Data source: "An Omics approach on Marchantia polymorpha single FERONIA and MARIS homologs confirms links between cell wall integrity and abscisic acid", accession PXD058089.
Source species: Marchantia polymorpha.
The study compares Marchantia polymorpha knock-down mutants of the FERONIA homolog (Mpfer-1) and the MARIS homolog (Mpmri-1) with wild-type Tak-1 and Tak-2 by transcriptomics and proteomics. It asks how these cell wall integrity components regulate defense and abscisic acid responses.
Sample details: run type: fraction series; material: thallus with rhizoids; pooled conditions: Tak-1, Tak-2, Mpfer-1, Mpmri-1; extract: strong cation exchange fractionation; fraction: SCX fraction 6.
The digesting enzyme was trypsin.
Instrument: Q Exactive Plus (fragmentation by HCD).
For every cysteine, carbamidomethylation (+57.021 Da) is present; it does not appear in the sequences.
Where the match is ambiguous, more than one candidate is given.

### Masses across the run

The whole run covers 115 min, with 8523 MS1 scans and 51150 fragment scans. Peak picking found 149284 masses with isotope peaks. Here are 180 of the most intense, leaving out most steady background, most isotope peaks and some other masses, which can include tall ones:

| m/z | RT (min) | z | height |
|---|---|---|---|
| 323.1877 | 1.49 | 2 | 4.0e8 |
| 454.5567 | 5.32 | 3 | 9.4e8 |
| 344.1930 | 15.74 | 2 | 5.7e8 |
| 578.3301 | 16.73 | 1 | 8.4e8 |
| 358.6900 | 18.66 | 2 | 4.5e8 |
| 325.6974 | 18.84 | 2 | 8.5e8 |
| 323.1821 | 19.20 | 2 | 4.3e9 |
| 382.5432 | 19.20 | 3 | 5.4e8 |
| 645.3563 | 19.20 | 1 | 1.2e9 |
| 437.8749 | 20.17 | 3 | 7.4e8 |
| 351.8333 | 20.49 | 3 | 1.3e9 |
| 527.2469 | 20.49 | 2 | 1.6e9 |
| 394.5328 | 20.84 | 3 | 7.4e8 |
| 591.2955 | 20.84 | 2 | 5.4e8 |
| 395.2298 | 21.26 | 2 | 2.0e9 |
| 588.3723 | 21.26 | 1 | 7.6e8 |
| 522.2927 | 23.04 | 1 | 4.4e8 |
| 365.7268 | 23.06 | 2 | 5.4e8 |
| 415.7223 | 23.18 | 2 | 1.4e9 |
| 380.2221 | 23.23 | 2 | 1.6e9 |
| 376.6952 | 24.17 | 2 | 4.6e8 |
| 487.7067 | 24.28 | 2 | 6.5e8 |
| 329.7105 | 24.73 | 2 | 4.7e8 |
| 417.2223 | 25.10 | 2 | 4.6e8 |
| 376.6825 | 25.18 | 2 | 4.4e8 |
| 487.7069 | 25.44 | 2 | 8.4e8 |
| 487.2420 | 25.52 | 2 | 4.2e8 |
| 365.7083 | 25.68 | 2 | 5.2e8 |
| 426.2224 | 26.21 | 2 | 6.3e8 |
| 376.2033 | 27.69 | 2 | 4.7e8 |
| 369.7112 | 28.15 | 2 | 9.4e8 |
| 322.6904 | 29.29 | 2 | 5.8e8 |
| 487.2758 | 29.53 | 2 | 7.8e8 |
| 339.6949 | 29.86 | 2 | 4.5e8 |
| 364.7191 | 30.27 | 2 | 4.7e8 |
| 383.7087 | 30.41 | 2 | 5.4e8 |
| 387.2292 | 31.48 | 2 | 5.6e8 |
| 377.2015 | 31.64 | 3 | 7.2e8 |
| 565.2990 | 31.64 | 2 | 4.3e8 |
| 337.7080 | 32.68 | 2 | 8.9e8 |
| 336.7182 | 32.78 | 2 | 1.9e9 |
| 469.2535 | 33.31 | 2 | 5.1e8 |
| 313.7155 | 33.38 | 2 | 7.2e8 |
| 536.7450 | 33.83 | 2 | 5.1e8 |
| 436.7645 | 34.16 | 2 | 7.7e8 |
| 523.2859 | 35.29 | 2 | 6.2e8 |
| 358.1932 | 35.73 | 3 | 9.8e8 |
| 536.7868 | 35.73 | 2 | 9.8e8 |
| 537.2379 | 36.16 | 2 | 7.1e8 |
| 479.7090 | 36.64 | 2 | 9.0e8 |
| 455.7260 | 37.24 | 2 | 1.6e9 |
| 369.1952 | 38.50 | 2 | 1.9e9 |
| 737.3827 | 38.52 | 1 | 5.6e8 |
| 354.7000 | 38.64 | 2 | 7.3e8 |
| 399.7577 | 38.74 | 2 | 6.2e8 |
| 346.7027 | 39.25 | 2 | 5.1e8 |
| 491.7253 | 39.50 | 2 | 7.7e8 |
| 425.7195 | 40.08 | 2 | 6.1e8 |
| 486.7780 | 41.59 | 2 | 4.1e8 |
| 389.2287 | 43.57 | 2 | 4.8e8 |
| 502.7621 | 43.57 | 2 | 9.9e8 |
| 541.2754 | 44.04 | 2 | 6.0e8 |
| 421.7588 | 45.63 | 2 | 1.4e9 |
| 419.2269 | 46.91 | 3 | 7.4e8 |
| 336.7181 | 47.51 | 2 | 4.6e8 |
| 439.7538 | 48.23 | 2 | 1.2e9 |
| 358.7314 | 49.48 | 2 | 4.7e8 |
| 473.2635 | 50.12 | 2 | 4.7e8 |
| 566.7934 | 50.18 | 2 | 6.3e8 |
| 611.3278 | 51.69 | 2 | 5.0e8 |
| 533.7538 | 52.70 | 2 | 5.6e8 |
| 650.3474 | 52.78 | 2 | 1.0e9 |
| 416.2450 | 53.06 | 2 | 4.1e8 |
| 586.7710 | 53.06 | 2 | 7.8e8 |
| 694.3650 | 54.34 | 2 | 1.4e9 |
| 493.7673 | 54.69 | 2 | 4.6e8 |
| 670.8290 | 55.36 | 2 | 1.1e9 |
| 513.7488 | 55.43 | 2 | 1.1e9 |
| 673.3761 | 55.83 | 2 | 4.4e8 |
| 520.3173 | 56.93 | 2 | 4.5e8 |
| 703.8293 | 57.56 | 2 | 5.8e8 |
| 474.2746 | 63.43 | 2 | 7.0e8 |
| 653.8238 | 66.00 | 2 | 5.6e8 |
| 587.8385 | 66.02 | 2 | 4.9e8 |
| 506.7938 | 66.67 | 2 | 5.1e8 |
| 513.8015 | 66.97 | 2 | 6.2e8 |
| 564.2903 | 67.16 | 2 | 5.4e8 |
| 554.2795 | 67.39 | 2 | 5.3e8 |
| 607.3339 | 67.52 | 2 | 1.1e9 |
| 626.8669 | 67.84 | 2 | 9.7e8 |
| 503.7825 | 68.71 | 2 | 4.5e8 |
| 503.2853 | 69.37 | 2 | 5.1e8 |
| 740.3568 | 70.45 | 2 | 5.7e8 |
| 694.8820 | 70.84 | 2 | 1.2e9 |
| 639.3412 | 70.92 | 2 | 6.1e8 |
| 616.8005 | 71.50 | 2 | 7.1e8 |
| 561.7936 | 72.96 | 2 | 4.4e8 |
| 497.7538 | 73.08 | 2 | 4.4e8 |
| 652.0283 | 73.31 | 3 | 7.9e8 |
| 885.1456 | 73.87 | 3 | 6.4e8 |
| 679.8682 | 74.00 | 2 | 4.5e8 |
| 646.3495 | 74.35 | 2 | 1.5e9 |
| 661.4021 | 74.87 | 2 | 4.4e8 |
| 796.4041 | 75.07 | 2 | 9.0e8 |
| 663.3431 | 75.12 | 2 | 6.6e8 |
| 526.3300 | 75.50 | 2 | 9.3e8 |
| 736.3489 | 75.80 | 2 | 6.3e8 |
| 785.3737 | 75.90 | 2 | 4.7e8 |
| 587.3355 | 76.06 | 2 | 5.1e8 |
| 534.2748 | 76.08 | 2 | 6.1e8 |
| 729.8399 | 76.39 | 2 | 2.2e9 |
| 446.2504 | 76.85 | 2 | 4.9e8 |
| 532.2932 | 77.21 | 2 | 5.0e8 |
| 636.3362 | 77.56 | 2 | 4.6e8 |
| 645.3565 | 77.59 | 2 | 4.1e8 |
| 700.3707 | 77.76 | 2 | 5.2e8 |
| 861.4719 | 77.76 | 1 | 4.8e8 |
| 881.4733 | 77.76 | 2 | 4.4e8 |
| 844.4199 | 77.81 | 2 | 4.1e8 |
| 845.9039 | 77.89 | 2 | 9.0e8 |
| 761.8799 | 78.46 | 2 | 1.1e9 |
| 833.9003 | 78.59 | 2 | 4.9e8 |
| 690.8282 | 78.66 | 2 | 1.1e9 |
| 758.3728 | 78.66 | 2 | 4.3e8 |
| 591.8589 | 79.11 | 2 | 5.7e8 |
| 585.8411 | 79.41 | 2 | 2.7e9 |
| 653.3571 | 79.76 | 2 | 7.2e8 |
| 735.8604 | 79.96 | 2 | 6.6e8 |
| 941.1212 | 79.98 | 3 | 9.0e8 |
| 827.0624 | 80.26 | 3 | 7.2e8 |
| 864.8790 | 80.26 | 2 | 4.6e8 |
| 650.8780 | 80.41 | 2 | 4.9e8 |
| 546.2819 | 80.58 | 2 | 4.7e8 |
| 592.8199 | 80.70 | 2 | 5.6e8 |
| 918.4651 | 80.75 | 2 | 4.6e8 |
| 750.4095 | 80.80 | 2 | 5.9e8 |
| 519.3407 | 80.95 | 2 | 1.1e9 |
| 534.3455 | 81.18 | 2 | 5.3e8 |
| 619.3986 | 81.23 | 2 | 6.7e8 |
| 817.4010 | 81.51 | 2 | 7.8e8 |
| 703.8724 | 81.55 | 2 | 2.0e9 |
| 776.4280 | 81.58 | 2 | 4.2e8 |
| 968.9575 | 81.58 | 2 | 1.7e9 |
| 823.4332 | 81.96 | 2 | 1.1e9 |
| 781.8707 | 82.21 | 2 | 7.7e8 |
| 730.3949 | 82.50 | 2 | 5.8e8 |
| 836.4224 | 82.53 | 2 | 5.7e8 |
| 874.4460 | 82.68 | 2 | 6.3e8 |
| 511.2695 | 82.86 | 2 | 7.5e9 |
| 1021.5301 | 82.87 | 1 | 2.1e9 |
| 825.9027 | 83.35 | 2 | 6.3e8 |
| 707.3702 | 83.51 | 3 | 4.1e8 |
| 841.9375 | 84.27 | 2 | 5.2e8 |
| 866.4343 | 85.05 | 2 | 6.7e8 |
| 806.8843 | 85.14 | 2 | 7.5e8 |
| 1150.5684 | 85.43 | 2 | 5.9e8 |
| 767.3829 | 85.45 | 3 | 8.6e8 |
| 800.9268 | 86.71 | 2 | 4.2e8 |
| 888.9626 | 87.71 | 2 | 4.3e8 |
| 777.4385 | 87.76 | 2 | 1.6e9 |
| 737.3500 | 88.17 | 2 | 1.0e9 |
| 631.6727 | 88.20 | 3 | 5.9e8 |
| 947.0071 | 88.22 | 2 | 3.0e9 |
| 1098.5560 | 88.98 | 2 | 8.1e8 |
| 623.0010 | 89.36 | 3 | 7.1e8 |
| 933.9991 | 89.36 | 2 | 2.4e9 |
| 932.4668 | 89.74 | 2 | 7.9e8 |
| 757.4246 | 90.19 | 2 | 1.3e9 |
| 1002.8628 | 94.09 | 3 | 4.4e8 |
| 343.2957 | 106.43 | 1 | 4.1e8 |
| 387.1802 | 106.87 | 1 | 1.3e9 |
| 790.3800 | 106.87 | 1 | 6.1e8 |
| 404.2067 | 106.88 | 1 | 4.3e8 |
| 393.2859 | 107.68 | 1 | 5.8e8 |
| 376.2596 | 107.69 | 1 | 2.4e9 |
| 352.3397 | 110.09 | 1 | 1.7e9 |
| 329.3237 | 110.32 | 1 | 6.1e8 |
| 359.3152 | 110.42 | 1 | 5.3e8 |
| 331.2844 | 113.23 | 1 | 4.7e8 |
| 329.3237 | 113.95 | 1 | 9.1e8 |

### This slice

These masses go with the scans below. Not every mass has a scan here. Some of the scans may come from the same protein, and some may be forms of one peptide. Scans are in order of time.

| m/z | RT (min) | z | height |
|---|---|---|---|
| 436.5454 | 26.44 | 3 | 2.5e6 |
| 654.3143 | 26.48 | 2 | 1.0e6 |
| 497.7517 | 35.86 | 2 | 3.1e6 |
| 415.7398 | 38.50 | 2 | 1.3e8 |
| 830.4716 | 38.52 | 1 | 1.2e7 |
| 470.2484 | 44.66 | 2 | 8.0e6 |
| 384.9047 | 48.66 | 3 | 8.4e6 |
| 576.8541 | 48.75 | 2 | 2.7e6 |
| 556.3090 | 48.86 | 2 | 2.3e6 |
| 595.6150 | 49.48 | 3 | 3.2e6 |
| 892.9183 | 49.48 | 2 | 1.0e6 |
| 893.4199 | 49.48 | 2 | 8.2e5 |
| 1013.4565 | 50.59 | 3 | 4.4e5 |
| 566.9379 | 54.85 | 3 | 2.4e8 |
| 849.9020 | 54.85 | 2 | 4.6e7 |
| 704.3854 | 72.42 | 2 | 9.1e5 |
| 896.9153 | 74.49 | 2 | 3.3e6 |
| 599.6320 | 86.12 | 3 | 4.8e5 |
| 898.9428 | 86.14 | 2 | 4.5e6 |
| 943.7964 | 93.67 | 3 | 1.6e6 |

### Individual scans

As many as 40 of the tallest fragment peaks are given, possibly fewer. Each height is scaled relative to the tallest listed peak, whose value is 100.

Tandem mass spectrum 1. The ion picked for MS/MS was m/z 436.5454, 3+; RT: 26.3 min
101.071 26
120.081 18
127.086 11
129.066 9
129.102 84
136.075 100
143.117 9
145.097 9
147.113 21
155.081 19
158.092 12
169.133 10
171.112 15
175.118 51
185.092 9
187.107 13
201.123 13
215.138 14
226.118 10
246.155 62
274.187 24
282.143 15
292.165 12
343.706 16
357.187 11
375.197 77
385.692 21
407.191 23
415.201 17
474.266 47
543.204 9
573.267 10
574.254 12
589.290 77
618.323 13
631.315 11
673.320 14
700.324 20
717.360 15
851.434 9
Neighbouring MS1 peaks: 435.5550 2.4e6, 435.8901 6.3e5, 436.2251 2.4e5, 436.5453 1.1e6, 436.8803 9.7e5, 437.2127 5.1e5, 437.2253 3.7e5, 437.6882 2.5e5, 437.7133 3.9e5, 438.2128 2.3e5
Best candidate: YKDPSQDVEAR
Confidence: 98%
Ion assignments: {"immonium Q": 101.071, "immonium Y": 136.075, "y1-NH3": 158.092, "y1": 175.118, "int(PS)": 185.092, "y2": 246.155, "b2": 292.165, "y3-H2O": 357.187, "y3": 375.197, "b3": 407.191, "y4": 474.266, "b5-H2O": 573.267, "b5-NH3": 574.254, "y5": 589.290, "y6-NH3": 700.324}

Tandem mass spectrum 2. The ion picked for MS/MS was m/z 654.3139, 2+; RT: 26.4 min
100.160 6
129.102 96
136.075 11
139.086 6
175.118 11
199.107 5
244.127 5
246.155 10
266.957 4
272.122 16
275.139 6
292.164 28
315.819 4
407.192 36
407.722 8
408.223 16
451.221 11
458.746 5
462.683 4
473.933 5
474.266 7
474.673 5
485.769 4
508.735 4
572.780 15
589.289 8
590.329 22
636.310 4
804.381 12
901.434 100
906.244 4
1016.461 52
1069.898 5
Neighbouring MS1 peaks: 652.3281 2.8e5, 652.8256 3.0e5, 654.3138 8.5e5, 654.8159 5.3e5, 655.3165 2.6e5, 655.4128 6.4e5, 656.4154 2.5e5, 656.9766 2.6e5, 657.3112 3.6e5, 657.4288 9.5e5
Same neutral mass as scan 1, at another charge and at about the same time. Shared peaks include scan 1's b2, b3, y1, y2, y4 and y5.
Best candidate: YKDPSQDVEAR
Confidence: 99%
Ion assignments: {"immonium Y": 136.075, "y1": 175.118, "int(KD)": 244.127, "y2": 246.155, "b2-NH3": 275.139, "b2": 292.164, "b3": 407.192, "y8++": 451.221, "y4": 474.266, "y9++": 508.735, "y10++": 572.780, "y5": 589.289, "y7": 804.381, "y8": 901.434, "y9": 1016.461}

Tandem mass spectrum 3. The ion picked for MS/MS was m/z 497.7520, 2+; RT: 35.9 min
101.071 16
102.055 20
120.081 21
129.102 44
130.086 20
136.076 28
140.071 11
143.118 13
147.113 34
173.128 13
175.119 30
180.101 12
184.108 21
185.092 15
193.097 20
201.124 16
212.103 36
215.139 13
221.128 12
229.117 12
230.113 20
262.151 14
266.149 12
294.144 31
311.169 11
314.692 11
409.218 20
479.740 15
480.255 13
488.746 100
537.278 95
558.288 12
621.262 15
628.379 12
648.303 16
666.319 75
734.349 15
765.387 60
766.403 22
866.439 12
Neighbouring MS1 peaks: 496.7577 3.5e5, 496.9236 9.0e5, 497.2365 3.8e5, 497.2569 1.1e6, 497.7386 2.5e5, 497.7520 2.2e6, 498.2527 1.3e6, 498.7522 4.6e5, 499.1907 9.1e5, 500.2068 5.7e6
Best candidate: QTVEGAFSR
Confidence: 99%
Ion assignments: {"a1": 101.071, "immonium E": 102.055, "immonium F": 120.081, "int(TV-CO)": 173.128, "y1": 175.119, "int(TV)": 201.124, "b2-H2O": 212.103, "int(VE)": 229.117, "b2": 230.113, "y2": 262.151, "b3-H2O": 311.169, "y3": 409.218, "y4": 480.255, "precursor-H2O++": 488.746, "y5": 537.278, "y6-H2O": 648.303, "y6": 666.319, "y7": 765.387, "y8": 866.439}

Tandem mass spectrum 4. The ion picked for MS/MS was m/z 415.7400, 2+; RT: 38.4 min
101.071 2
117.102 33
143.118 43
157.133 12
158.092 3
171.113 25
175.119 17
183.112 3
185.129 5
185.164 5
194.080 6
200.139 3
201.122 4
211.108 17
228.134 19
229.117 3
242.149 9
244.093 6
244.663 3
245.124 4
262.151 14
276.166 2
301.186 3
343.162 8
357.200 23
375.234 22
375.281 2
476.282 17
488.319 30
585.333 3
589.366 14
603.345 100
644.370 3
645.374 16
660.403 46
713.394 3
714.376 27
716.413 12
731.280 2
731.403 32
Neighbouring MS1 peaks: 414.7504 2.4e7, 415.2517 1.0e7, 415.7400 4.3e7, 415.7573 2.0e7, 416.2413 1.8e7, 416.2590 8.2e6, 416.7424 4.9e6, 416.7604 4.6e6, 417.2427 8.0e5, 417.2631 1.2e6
Best candidate: VQDLLSR
Confidence: 99%
Ion assignments: {"immonium Q": 101.071, "y1-NH3": 158.092, "y1": 175.119, "int(LS-H2O)": 183.112, "a2": 200.139, "int(LS)": 201.122, "b2-NH3": 211.108, "b2": 228.134, "int(DL)": 229.117, "int(QD)": 244.093, "y4++": 244.663, "y2-NH3": 245.124, "y2": 262.151, "b3": 343.162, "y6-H2O++": 357.200, "y3": 375.234, "y4": 488.319, "y5-H2O": 585.333, "y5": 603.345, "y6-H2O": 713.394, "y6-NH3": 714.376, "y6": 731.403}
Probably co-isolated: AVALTVTR/2 at m/z 415.76, with b2 171.113, b3 242.149, y2 276.166, y4 476.282, y5 589.366, y6 660.403

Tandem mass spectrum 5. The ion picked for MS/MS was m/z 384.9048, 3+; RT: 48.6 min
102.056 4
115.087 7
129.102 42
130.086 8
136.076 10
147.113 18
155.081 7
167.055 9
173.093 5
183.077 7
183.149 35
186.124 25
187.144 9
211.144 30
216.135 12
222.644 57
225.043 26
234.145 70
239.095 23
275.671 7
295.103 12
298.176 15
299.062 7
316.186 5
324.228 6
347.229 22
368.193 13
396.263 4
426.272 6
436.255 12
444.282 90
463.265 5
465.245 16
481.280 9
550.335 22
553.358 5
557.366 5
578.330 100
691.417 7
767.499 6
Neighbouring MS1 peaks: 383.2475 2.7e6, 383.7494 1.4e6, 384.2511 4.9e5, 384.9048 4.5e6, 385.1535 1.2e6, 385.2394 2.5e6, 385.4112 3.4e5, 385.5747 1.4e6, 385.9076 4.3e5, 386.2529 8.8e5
Best candidate: EAGKPLLPLSK
Confidence: 99%
Ion assignments: {"a1": 102.056, "y1-H2O": 129.102, "y1-NH3": 130.086, "y1": 147.113, "a2": 173.093, "b2-H2O": 183.077, "int(PL-CO)": 183.149, "int(GK)": 186.124, "int(PL)": 211.144, "y2-H2O": 216.135, "y4++": 222.644, "y2": 234.145, "int(PLS)": 298.176, "int(PLL)": 324.228, "y3": 347.229, "b4-H2O": 368.193, "int(GKPL)": 396.263, "y4-H2O": 426.272, "y4": 444.282, "b5-H2O": 465.245, "y5": 557.366, "b6-H2O": 578.330, "b7-H2O": 691.417, "y7": 767.499}

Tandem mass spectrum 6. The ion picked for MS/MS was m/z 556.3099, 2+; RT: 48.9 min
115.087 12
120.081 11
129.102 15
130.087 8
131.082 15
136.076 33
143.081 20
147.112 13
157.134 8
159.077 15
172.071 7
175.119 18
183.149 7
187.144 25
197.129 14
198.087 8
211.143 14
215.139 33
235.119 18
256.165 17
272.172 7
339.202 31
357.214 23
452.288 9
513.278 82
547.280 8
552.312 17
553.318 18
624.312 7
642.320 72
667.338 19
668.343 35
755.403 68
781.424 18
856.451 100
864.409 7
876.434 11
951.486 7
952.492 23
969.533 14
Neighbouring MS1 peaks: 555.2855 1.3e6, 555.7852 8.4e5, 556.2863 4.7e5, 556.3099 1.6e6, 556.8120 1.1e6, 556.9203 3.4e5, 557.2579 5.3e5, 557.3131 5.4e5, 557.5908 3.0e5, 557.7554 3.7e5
Best candidate: AAITIEPSGPR
Confidence: 99%
Ion assignments: {"a2": 115.087, "b2": 143.081, "y1": 175.119, "int(IT-CO)": 187.144, "int(IT-H2O)": 197.129, "int(IT)": 215.139, "b3": 256.165, "y2": 272.172, "b4-H2O": 339.202, "b4": 357.214, "b5-H2O": 452.288, "y5": 513.278, "y6-H2O": 624.312, "y6": 642.320, "y7": 755.403, "y8": 856.451, "y9": 969.533}

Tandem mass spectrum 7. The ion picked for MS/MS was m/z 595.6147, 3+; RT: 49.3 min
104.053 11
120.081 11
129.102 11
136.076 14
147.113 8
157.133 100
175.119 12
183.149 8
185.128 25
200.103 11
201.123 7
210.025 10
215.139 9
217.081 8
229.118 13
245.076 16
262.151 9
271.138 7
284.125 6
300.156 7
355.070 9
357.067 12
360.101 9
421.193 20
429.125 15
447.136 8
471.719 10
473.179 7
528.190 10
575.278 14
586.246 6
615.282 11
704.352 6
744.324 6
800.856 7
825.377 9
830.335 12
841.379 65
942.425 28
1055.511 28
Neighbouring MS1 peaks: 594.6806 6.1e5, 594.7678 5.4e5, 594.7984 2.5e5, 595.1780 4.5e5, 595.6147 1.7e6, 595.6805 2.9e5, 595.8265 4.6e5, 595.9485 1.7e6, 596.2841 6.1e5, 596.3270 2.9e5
Best candidate: AIDEDSVLTPEHSESR
Confidence: 99%
Ion assignments: {"a2": 157.133, "y1": 175.119, "b2": 185.128, "int(ID-CO)": 201.123, "int(LT)": 215.139, "int(SE)": 217.081, "int(ID)": 229.118, "int(DE)": 245.076, "y2": 262.151, "b3": 300.156, "int(DED)": 360.101, "y7++": 421.193, "int(DEDS)": 447.136, "y8++": 471.719, "y5": 615.282, "y6": 744.324, "y14++": 800.856, "y7": 841.379, "y8": 942.425, "y9": 1055.511}

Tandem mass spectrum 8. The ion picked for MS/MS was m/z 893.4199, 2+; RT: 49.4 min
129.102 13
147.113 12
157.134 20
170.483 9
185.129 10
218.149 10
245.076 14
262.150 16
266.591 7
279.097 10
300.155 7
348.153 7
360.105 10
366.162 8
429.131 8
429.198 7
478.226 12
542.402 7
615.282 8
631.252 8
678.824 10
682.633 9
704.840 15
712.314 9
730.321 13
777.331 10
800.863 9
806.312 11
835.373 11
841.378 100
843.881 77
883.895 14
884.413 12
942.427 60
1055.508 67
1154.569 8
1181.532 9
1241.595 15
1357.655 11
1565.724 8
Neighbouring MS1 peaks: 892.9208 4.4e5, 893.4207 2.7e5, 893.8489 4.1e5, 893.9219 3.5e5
Best candidate: AIDEDSVLTPEHSESR with an M+1 precursor
Confidence: 99%
Ion assignments: {"a2": 157.134, "b2": 185.129, "int(DE)": 245.076, "y2": 262.150, "b3": 300.155, "int(DED)": 360.105, "b4": 429.198, "y4": 478.226, "y5": 615.282, "b6": 631.252, "y12++": 678.824, "b7-H2O": 712.314, "b7": 730.321, "y14++": 800.863, "y7": 841.378, "precursor-NH3++": 884.413, "y8": 942.427, "y9": 1055.508, "y10": 1154.569, "y11": 1241.595}

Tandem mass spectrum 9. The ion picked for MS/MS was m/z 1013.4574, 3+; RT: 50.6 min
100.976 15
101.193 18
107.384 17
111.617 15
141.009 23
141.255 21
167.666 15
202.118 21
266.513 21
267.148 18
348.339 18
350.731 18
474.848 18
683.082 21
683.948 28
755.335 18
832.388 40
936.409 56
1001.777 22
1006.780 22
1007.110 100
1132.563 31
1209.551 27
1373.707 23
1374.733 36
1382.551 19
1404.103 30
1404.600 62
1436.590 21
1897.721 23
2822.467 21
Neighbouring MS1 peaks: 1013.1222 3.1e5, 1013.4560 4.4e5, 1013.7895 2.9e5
Best candidate: unidentified

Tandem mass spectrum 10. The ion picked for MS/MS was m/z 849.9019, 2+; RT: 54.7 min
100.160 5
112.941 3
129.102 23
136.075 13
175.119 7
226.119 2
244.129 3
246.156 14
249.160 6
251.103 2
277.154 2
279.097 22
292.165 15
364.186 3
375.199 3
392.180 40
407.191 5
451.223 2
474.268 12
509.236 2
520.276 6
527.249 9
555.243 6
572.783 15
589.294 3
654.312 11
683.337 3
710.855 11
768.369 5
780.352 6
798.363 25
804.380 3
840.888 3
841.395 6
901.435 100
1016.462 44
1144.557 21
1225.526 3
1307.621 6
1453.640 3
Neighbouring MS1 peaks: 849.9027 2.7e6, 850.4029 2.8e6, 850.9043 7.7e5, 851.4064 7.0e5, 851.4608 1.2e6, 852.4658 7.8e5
Compared with scan 1, the neutral mass is about 391.17 Da heavier. Shared peaks include scan 1's y1, y2, y3, y4 and y5. Shifted by that mass: scan 1's b2 to 683.337 (b5 here), b3 to 798.363 (b6 here).
Best candidate: YDLYKDPSQDVEAR
Confidence: 99%
Ion assignments: {"immonium Y": 136.075, "y1": 175.119, "int(KD)": 244.129, "y2": 246.156, "int(LY-CO)": 249.160, "a2": 251.103, "int(LY)": 277.154, "b2": 279.097, "int(YK)": 292.165, "a3": 364.186, "y3": 375.199, "b3": 392.180, "int(YKD)": 407.191, "y8++": 451.223, "y4": 474.268, "int(DLYK)": 520.276, "a4": 527.249, "b4": 555.243, "y10++": 572.783, "y5": 589.294, "y11++": 654.312, "b5": 683.337, "y12++": 710.855, "y13++": 768.369, "b6-H2O": 780.352, "b6": 798.363, "y7": 804.380, "precursor-H2O++": 840.888, "precursor-NH3++": 841.395, "y8": 901.435, "y9": 1016.462, "y10": 1144.557, "b10": 1225.526, "y11": 1307.621, "b12": 1453.640}

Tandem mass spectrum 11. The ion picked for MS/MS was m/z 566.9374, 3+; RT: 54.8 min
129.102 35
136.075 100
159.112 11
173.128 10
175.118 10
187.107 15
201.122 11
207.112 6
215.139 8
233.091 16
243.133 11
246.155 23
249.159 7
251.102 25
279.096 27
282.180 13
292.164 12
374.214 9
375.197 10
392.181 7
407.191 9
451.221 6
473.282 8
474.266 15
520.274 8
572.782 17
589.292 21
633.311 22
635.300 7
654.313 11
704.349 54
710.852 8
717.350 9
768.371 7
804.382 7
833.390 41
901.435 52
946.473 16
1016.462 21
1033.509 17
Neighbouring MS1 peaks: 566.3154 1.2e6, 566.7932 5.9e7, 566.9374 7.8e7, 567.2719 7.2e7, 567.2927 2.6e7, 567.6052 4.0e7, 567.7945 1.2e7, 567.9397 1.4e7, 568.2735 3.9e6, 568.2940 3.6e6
Same neutral mass as scan 10, at another charge and at about the same time. The peaks in common include scan 10's y7, y8, y8++, y9, y10++, y11++, y12++ and y13++.
Best candidate: YDLYKDPSQDVEAR
Confidence: 99%
Ion assignments: {"immonium Y": 136.075, "y1": 175.118, "y2": 246.155, "a2": 251.102, "b2": 279.096, "int(YK)": 292.164, "y3": 375.197, "b3": 392.181, "int(YKD)": 407.191, "y8++": 451.221, "y4": 474.266, "int(DLYK)": 520.274, "y10++": 572.782, "y5": 589.292, "y11++": 654.313, "y12++": 710.852, "y6": 717.350, "y13++": 768.371, "y7": 804.382, "y8": 901.435, "y9": 1016.462}

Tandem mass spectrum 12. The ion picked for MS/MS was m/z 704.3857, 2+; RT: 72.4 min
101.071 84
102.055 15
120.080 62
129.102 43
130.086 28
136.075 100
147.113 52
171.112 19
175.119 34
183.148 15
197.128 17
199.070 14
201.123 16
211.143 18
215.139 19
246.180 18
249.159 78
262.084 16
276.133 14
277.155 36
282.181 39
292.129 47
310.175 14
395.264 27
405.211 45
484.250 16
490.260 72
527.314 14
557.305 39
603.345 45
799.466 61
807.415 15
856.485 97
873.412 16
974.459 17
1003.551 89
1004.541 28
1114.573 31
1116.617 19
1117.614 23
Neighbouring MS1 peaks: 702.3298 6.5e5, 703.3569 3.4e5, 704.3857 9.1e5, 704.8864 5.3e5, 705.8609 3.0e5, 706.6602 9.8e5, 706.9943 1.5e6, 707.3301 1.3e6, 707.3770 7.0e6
Best candidate: IYQFGPVISQQK
Confidence: 99%
Ion assignments: {"immonium Q": 101.071, "immonium F": 120.080, "y1-H2O": 129.102, "y1-NH3": 130.086, "immonium Y": 136.075, "y1": 147.113, "int(PV)": 197.128, "int(IS)": 201.123, "a2": 249.159, "int(QF)": 276.133, "b2": 277.155, "int(YQ)": 292.129, "b3": 405.211, "y4": 490.260, "y10-H2O++": 557.305, "y5": 603.345, "y7": 799.466, "y8": 856.485, "y9": 1003.551, "y10-NH3": 1114.573}

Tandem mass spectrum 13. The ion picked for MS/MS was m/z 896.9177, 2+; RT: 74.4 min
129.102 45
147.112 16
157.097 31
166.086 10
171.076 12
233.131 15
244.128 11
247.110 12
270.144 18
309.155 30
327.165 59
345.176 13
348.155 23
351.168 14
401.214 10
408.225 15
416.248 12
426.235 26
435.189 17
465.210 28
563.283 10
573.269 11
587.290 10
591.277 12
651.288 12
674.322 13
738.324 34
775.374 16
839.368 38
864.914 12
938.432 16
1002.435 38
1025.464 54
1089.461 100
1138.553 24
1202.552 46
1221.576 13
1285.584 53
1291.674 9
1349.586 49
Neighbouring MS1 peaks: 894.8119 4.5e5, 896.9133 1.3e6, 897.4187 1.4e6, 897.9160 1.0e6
Best candidate: GVSTVM[+15.9949]ISYTSWNGM[+15.9949]K
Confidence: 99%
Ion assignments: {"a2": 129.102, "y1": 147.112, "b2": 157.097, "b3": 244.128, "int(VM[+15.9949])": 247.110, "b4-H2O": 327.165, "b4": 345.176, "int(TVM[+15.9949])": 348.155, "y3": 351.168, "y4-CH4SO": 401.214, "b5-H2O": 426.235, "int(STVM[+15.9949])": 435.189, "y4": 465.210, "a6": 563.283, "b6-H2O": 573.269, "y5-CH4SO": 587.290, "b6": 591.277, "y5": 651.288, "y6-CH4SO": 674.322, "y6": 738.324, "y7-CH4SO": 775.374, "y7": 839.368, "precursor-CH4SO++": 864.914, "y8-CH4SO": 938.432, "y8": 1002.435, "y9-CH4SO": 1025.464, "y9": 1089.461, "y10-CH4SO": 1138.553, "y10": 1202.552, "y11-CH4SO": 1285.584, "y11": 1349.586}

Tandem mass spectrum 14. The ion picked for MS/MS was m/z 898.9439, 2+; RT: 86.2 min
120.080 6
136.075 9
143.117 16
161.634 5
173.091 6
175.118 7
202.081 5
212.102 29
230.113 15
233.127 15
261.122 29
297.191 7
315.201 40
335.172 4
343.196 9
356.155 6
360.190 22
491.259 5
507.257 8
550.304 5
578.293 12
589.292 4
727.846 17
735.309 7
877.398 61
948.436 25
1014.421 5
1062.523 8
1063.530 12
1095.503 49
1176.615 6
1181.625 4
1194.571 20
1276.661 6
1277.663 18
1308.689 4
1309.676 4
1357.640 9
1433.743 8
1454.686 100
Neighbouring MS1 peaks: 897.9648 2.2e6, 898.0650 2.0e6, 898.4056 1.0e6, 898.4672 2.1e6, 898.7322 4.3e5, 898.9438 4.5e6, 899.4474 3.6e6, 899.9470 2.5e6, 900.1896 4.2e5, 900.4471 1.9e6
Best candidate: ATGIPYVFAPCIATCR
Confidence: 99%
Ion assignments: {"immonium F": 120.080, "immonium Y": 136.075, "b2": 173.091, "y1": 175.118, "b3-H2O": 212.102, "b3": 230.113, "int(PY-CO)": 233.127, "int(PY)": 261.122, "a4": 315.201, "b4": 343.196, "int(PYV)": 360.190, "int(PYVF)": 507.257, "int(PYVFA)": 578.293, "y12++": 727.846, "y7": 877.398, "y8": 948.436, "y9": 1095.503, "y10": 1194.571, "y11": 1357.640, "y12": 1454.686}

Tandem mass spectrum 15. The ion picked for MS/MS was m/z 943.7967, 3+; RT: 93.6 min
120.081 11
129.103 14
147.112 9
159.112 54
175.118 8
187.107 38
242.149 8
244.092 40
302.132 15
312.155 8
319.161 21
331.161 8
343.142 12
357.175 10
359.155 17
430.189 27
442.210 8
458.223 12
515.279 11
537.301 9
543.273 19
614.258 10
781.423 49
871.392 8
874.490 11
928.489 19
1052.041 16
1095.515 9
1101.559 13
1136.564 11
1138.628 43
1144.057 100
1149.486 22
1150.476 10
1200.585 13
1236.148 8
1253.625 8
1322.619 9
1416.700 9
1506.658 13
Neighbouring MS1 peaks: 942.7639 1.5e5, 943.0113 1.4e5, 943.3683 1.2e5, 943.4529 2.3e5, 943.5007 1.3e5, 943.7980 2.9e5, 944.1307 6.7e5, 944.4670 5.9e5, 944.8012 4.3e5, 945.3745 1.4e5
Best candidate: SVDQLPMNVGDEKYDPLFPFGYGLK
Confidence: 99%
Ion assignments: {"immonium F": 120.081, "y1-H2O": 129.103, "y1": 147.112, "y3++": 159.112, "b2": 187.107, "int(QL)": 242.149, "int(DQ)": 244.092, "b3": 302.132, "int(PMN)": 343.142, "int(DQL)": 357.175, "b4": 430.189, "int(PMNV)": 442.210, "a5": 515.279, "y5": 537.301, "b5": 543.273, "int(PMNVGD)": 614.258, "y7": 781.423, "y8": 928.489, "y19++": 1095.515, "y10": 1138.628, "y20++": 1144.057, "y21++": 1200.585, "y12": 1416.700}

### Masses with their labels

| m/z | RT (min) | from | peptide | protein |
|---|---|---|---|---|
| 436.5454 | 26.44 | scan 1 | YKDPSQDVEAR | beta-glucosidase (A0AAF6AP68) |
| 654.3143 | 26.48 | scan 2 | YKDPSQDVEAR | beta-glucosidase (A0AAF6AP68) |
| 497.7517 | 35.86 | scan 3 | QTVEGAFSR | RNA helicase (A0A176WHG4) |
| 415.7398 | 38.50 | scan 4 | VQDLLSR | beta-glucosidase (A0AAF6AP68) |
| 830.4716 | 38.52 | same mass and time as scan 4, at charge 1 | VQDLLSR | beta-glucosidase (A0AAF6AP68) |
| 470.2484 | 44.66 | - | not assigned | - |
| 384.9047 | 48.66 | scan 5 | EAGKPLLPLSK | beta-glucosidase (A0AAF6AP68) |
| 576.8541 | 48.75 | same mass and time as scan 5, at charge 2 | EAGKPLLPLSK | beta-glucosidase (A0AAF6AP68) |
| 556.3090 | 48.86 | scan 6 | AAITIEPSGPR | RNA helicase (A0A176WHG4) |
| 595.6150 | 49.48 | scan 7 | AIDEDSVLTPEHSESR | RNA helicase (A0A176WHG4) |
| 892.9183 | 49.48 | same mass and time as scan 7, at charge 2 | AIDEDSVLTPEHSESR | RNA helicase (A0A176WHG4) |
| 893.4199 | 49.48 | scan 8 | AIDEDSVLTPEHSESR with an M+1 precursor | RNA helicase (A0A176WHG4) |
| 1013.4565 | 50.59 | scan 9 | not assigned | - |
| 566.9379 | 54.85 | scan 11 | YDLYKDPSQDVEAR | beta-glucosidase (A0AAF6AP68) |
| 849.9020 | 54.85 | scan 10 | YDLYKDPSQDVEAR | beta-glucosidase (A0AAF6AP68) |
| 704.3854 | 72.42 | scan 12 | IYQFGPVISQQK | RNA helicase (A0A176WHG4) |
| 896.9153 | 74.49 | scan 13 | GVSTVM[+15.9949]ISYTSWNGM[+15.9949]K | beta-glucosidase (A0AAF6AP68) |
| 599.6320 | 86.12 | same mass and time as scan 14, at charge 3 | ATGIPYVFAPCIATCR | beta-glucosidase (A0AAF6AP68) |
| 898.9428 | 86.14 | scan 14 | ATGIPYVFAPCIATCR | beta-glucosidase (A0AAF6AP68) |
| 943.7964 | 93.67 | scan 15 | SVDQLPMNVGDEKYDPLFPFGYGLK | beta-glucosidase (A0AAF6AP68) |

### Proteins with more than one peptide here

- Scans 1, 2, 4, 5, 10, 11, 13, 14 and 15: 7 peptides of beta-glucosidase (Mp_1g11940, A0AAF6AP68). These scans cover residues 22-42, 157-172, 264-279, 416-426 and 592-616 of its 652 residues.
- Scans 3, 6, 7, 8 and 12: 4 peptides of RNA helicase (AXG93_4085s1010, A0A176WHG4). These scans cover residues 100-110, 315-326, 355-370 and 593-601 of its 627 residues.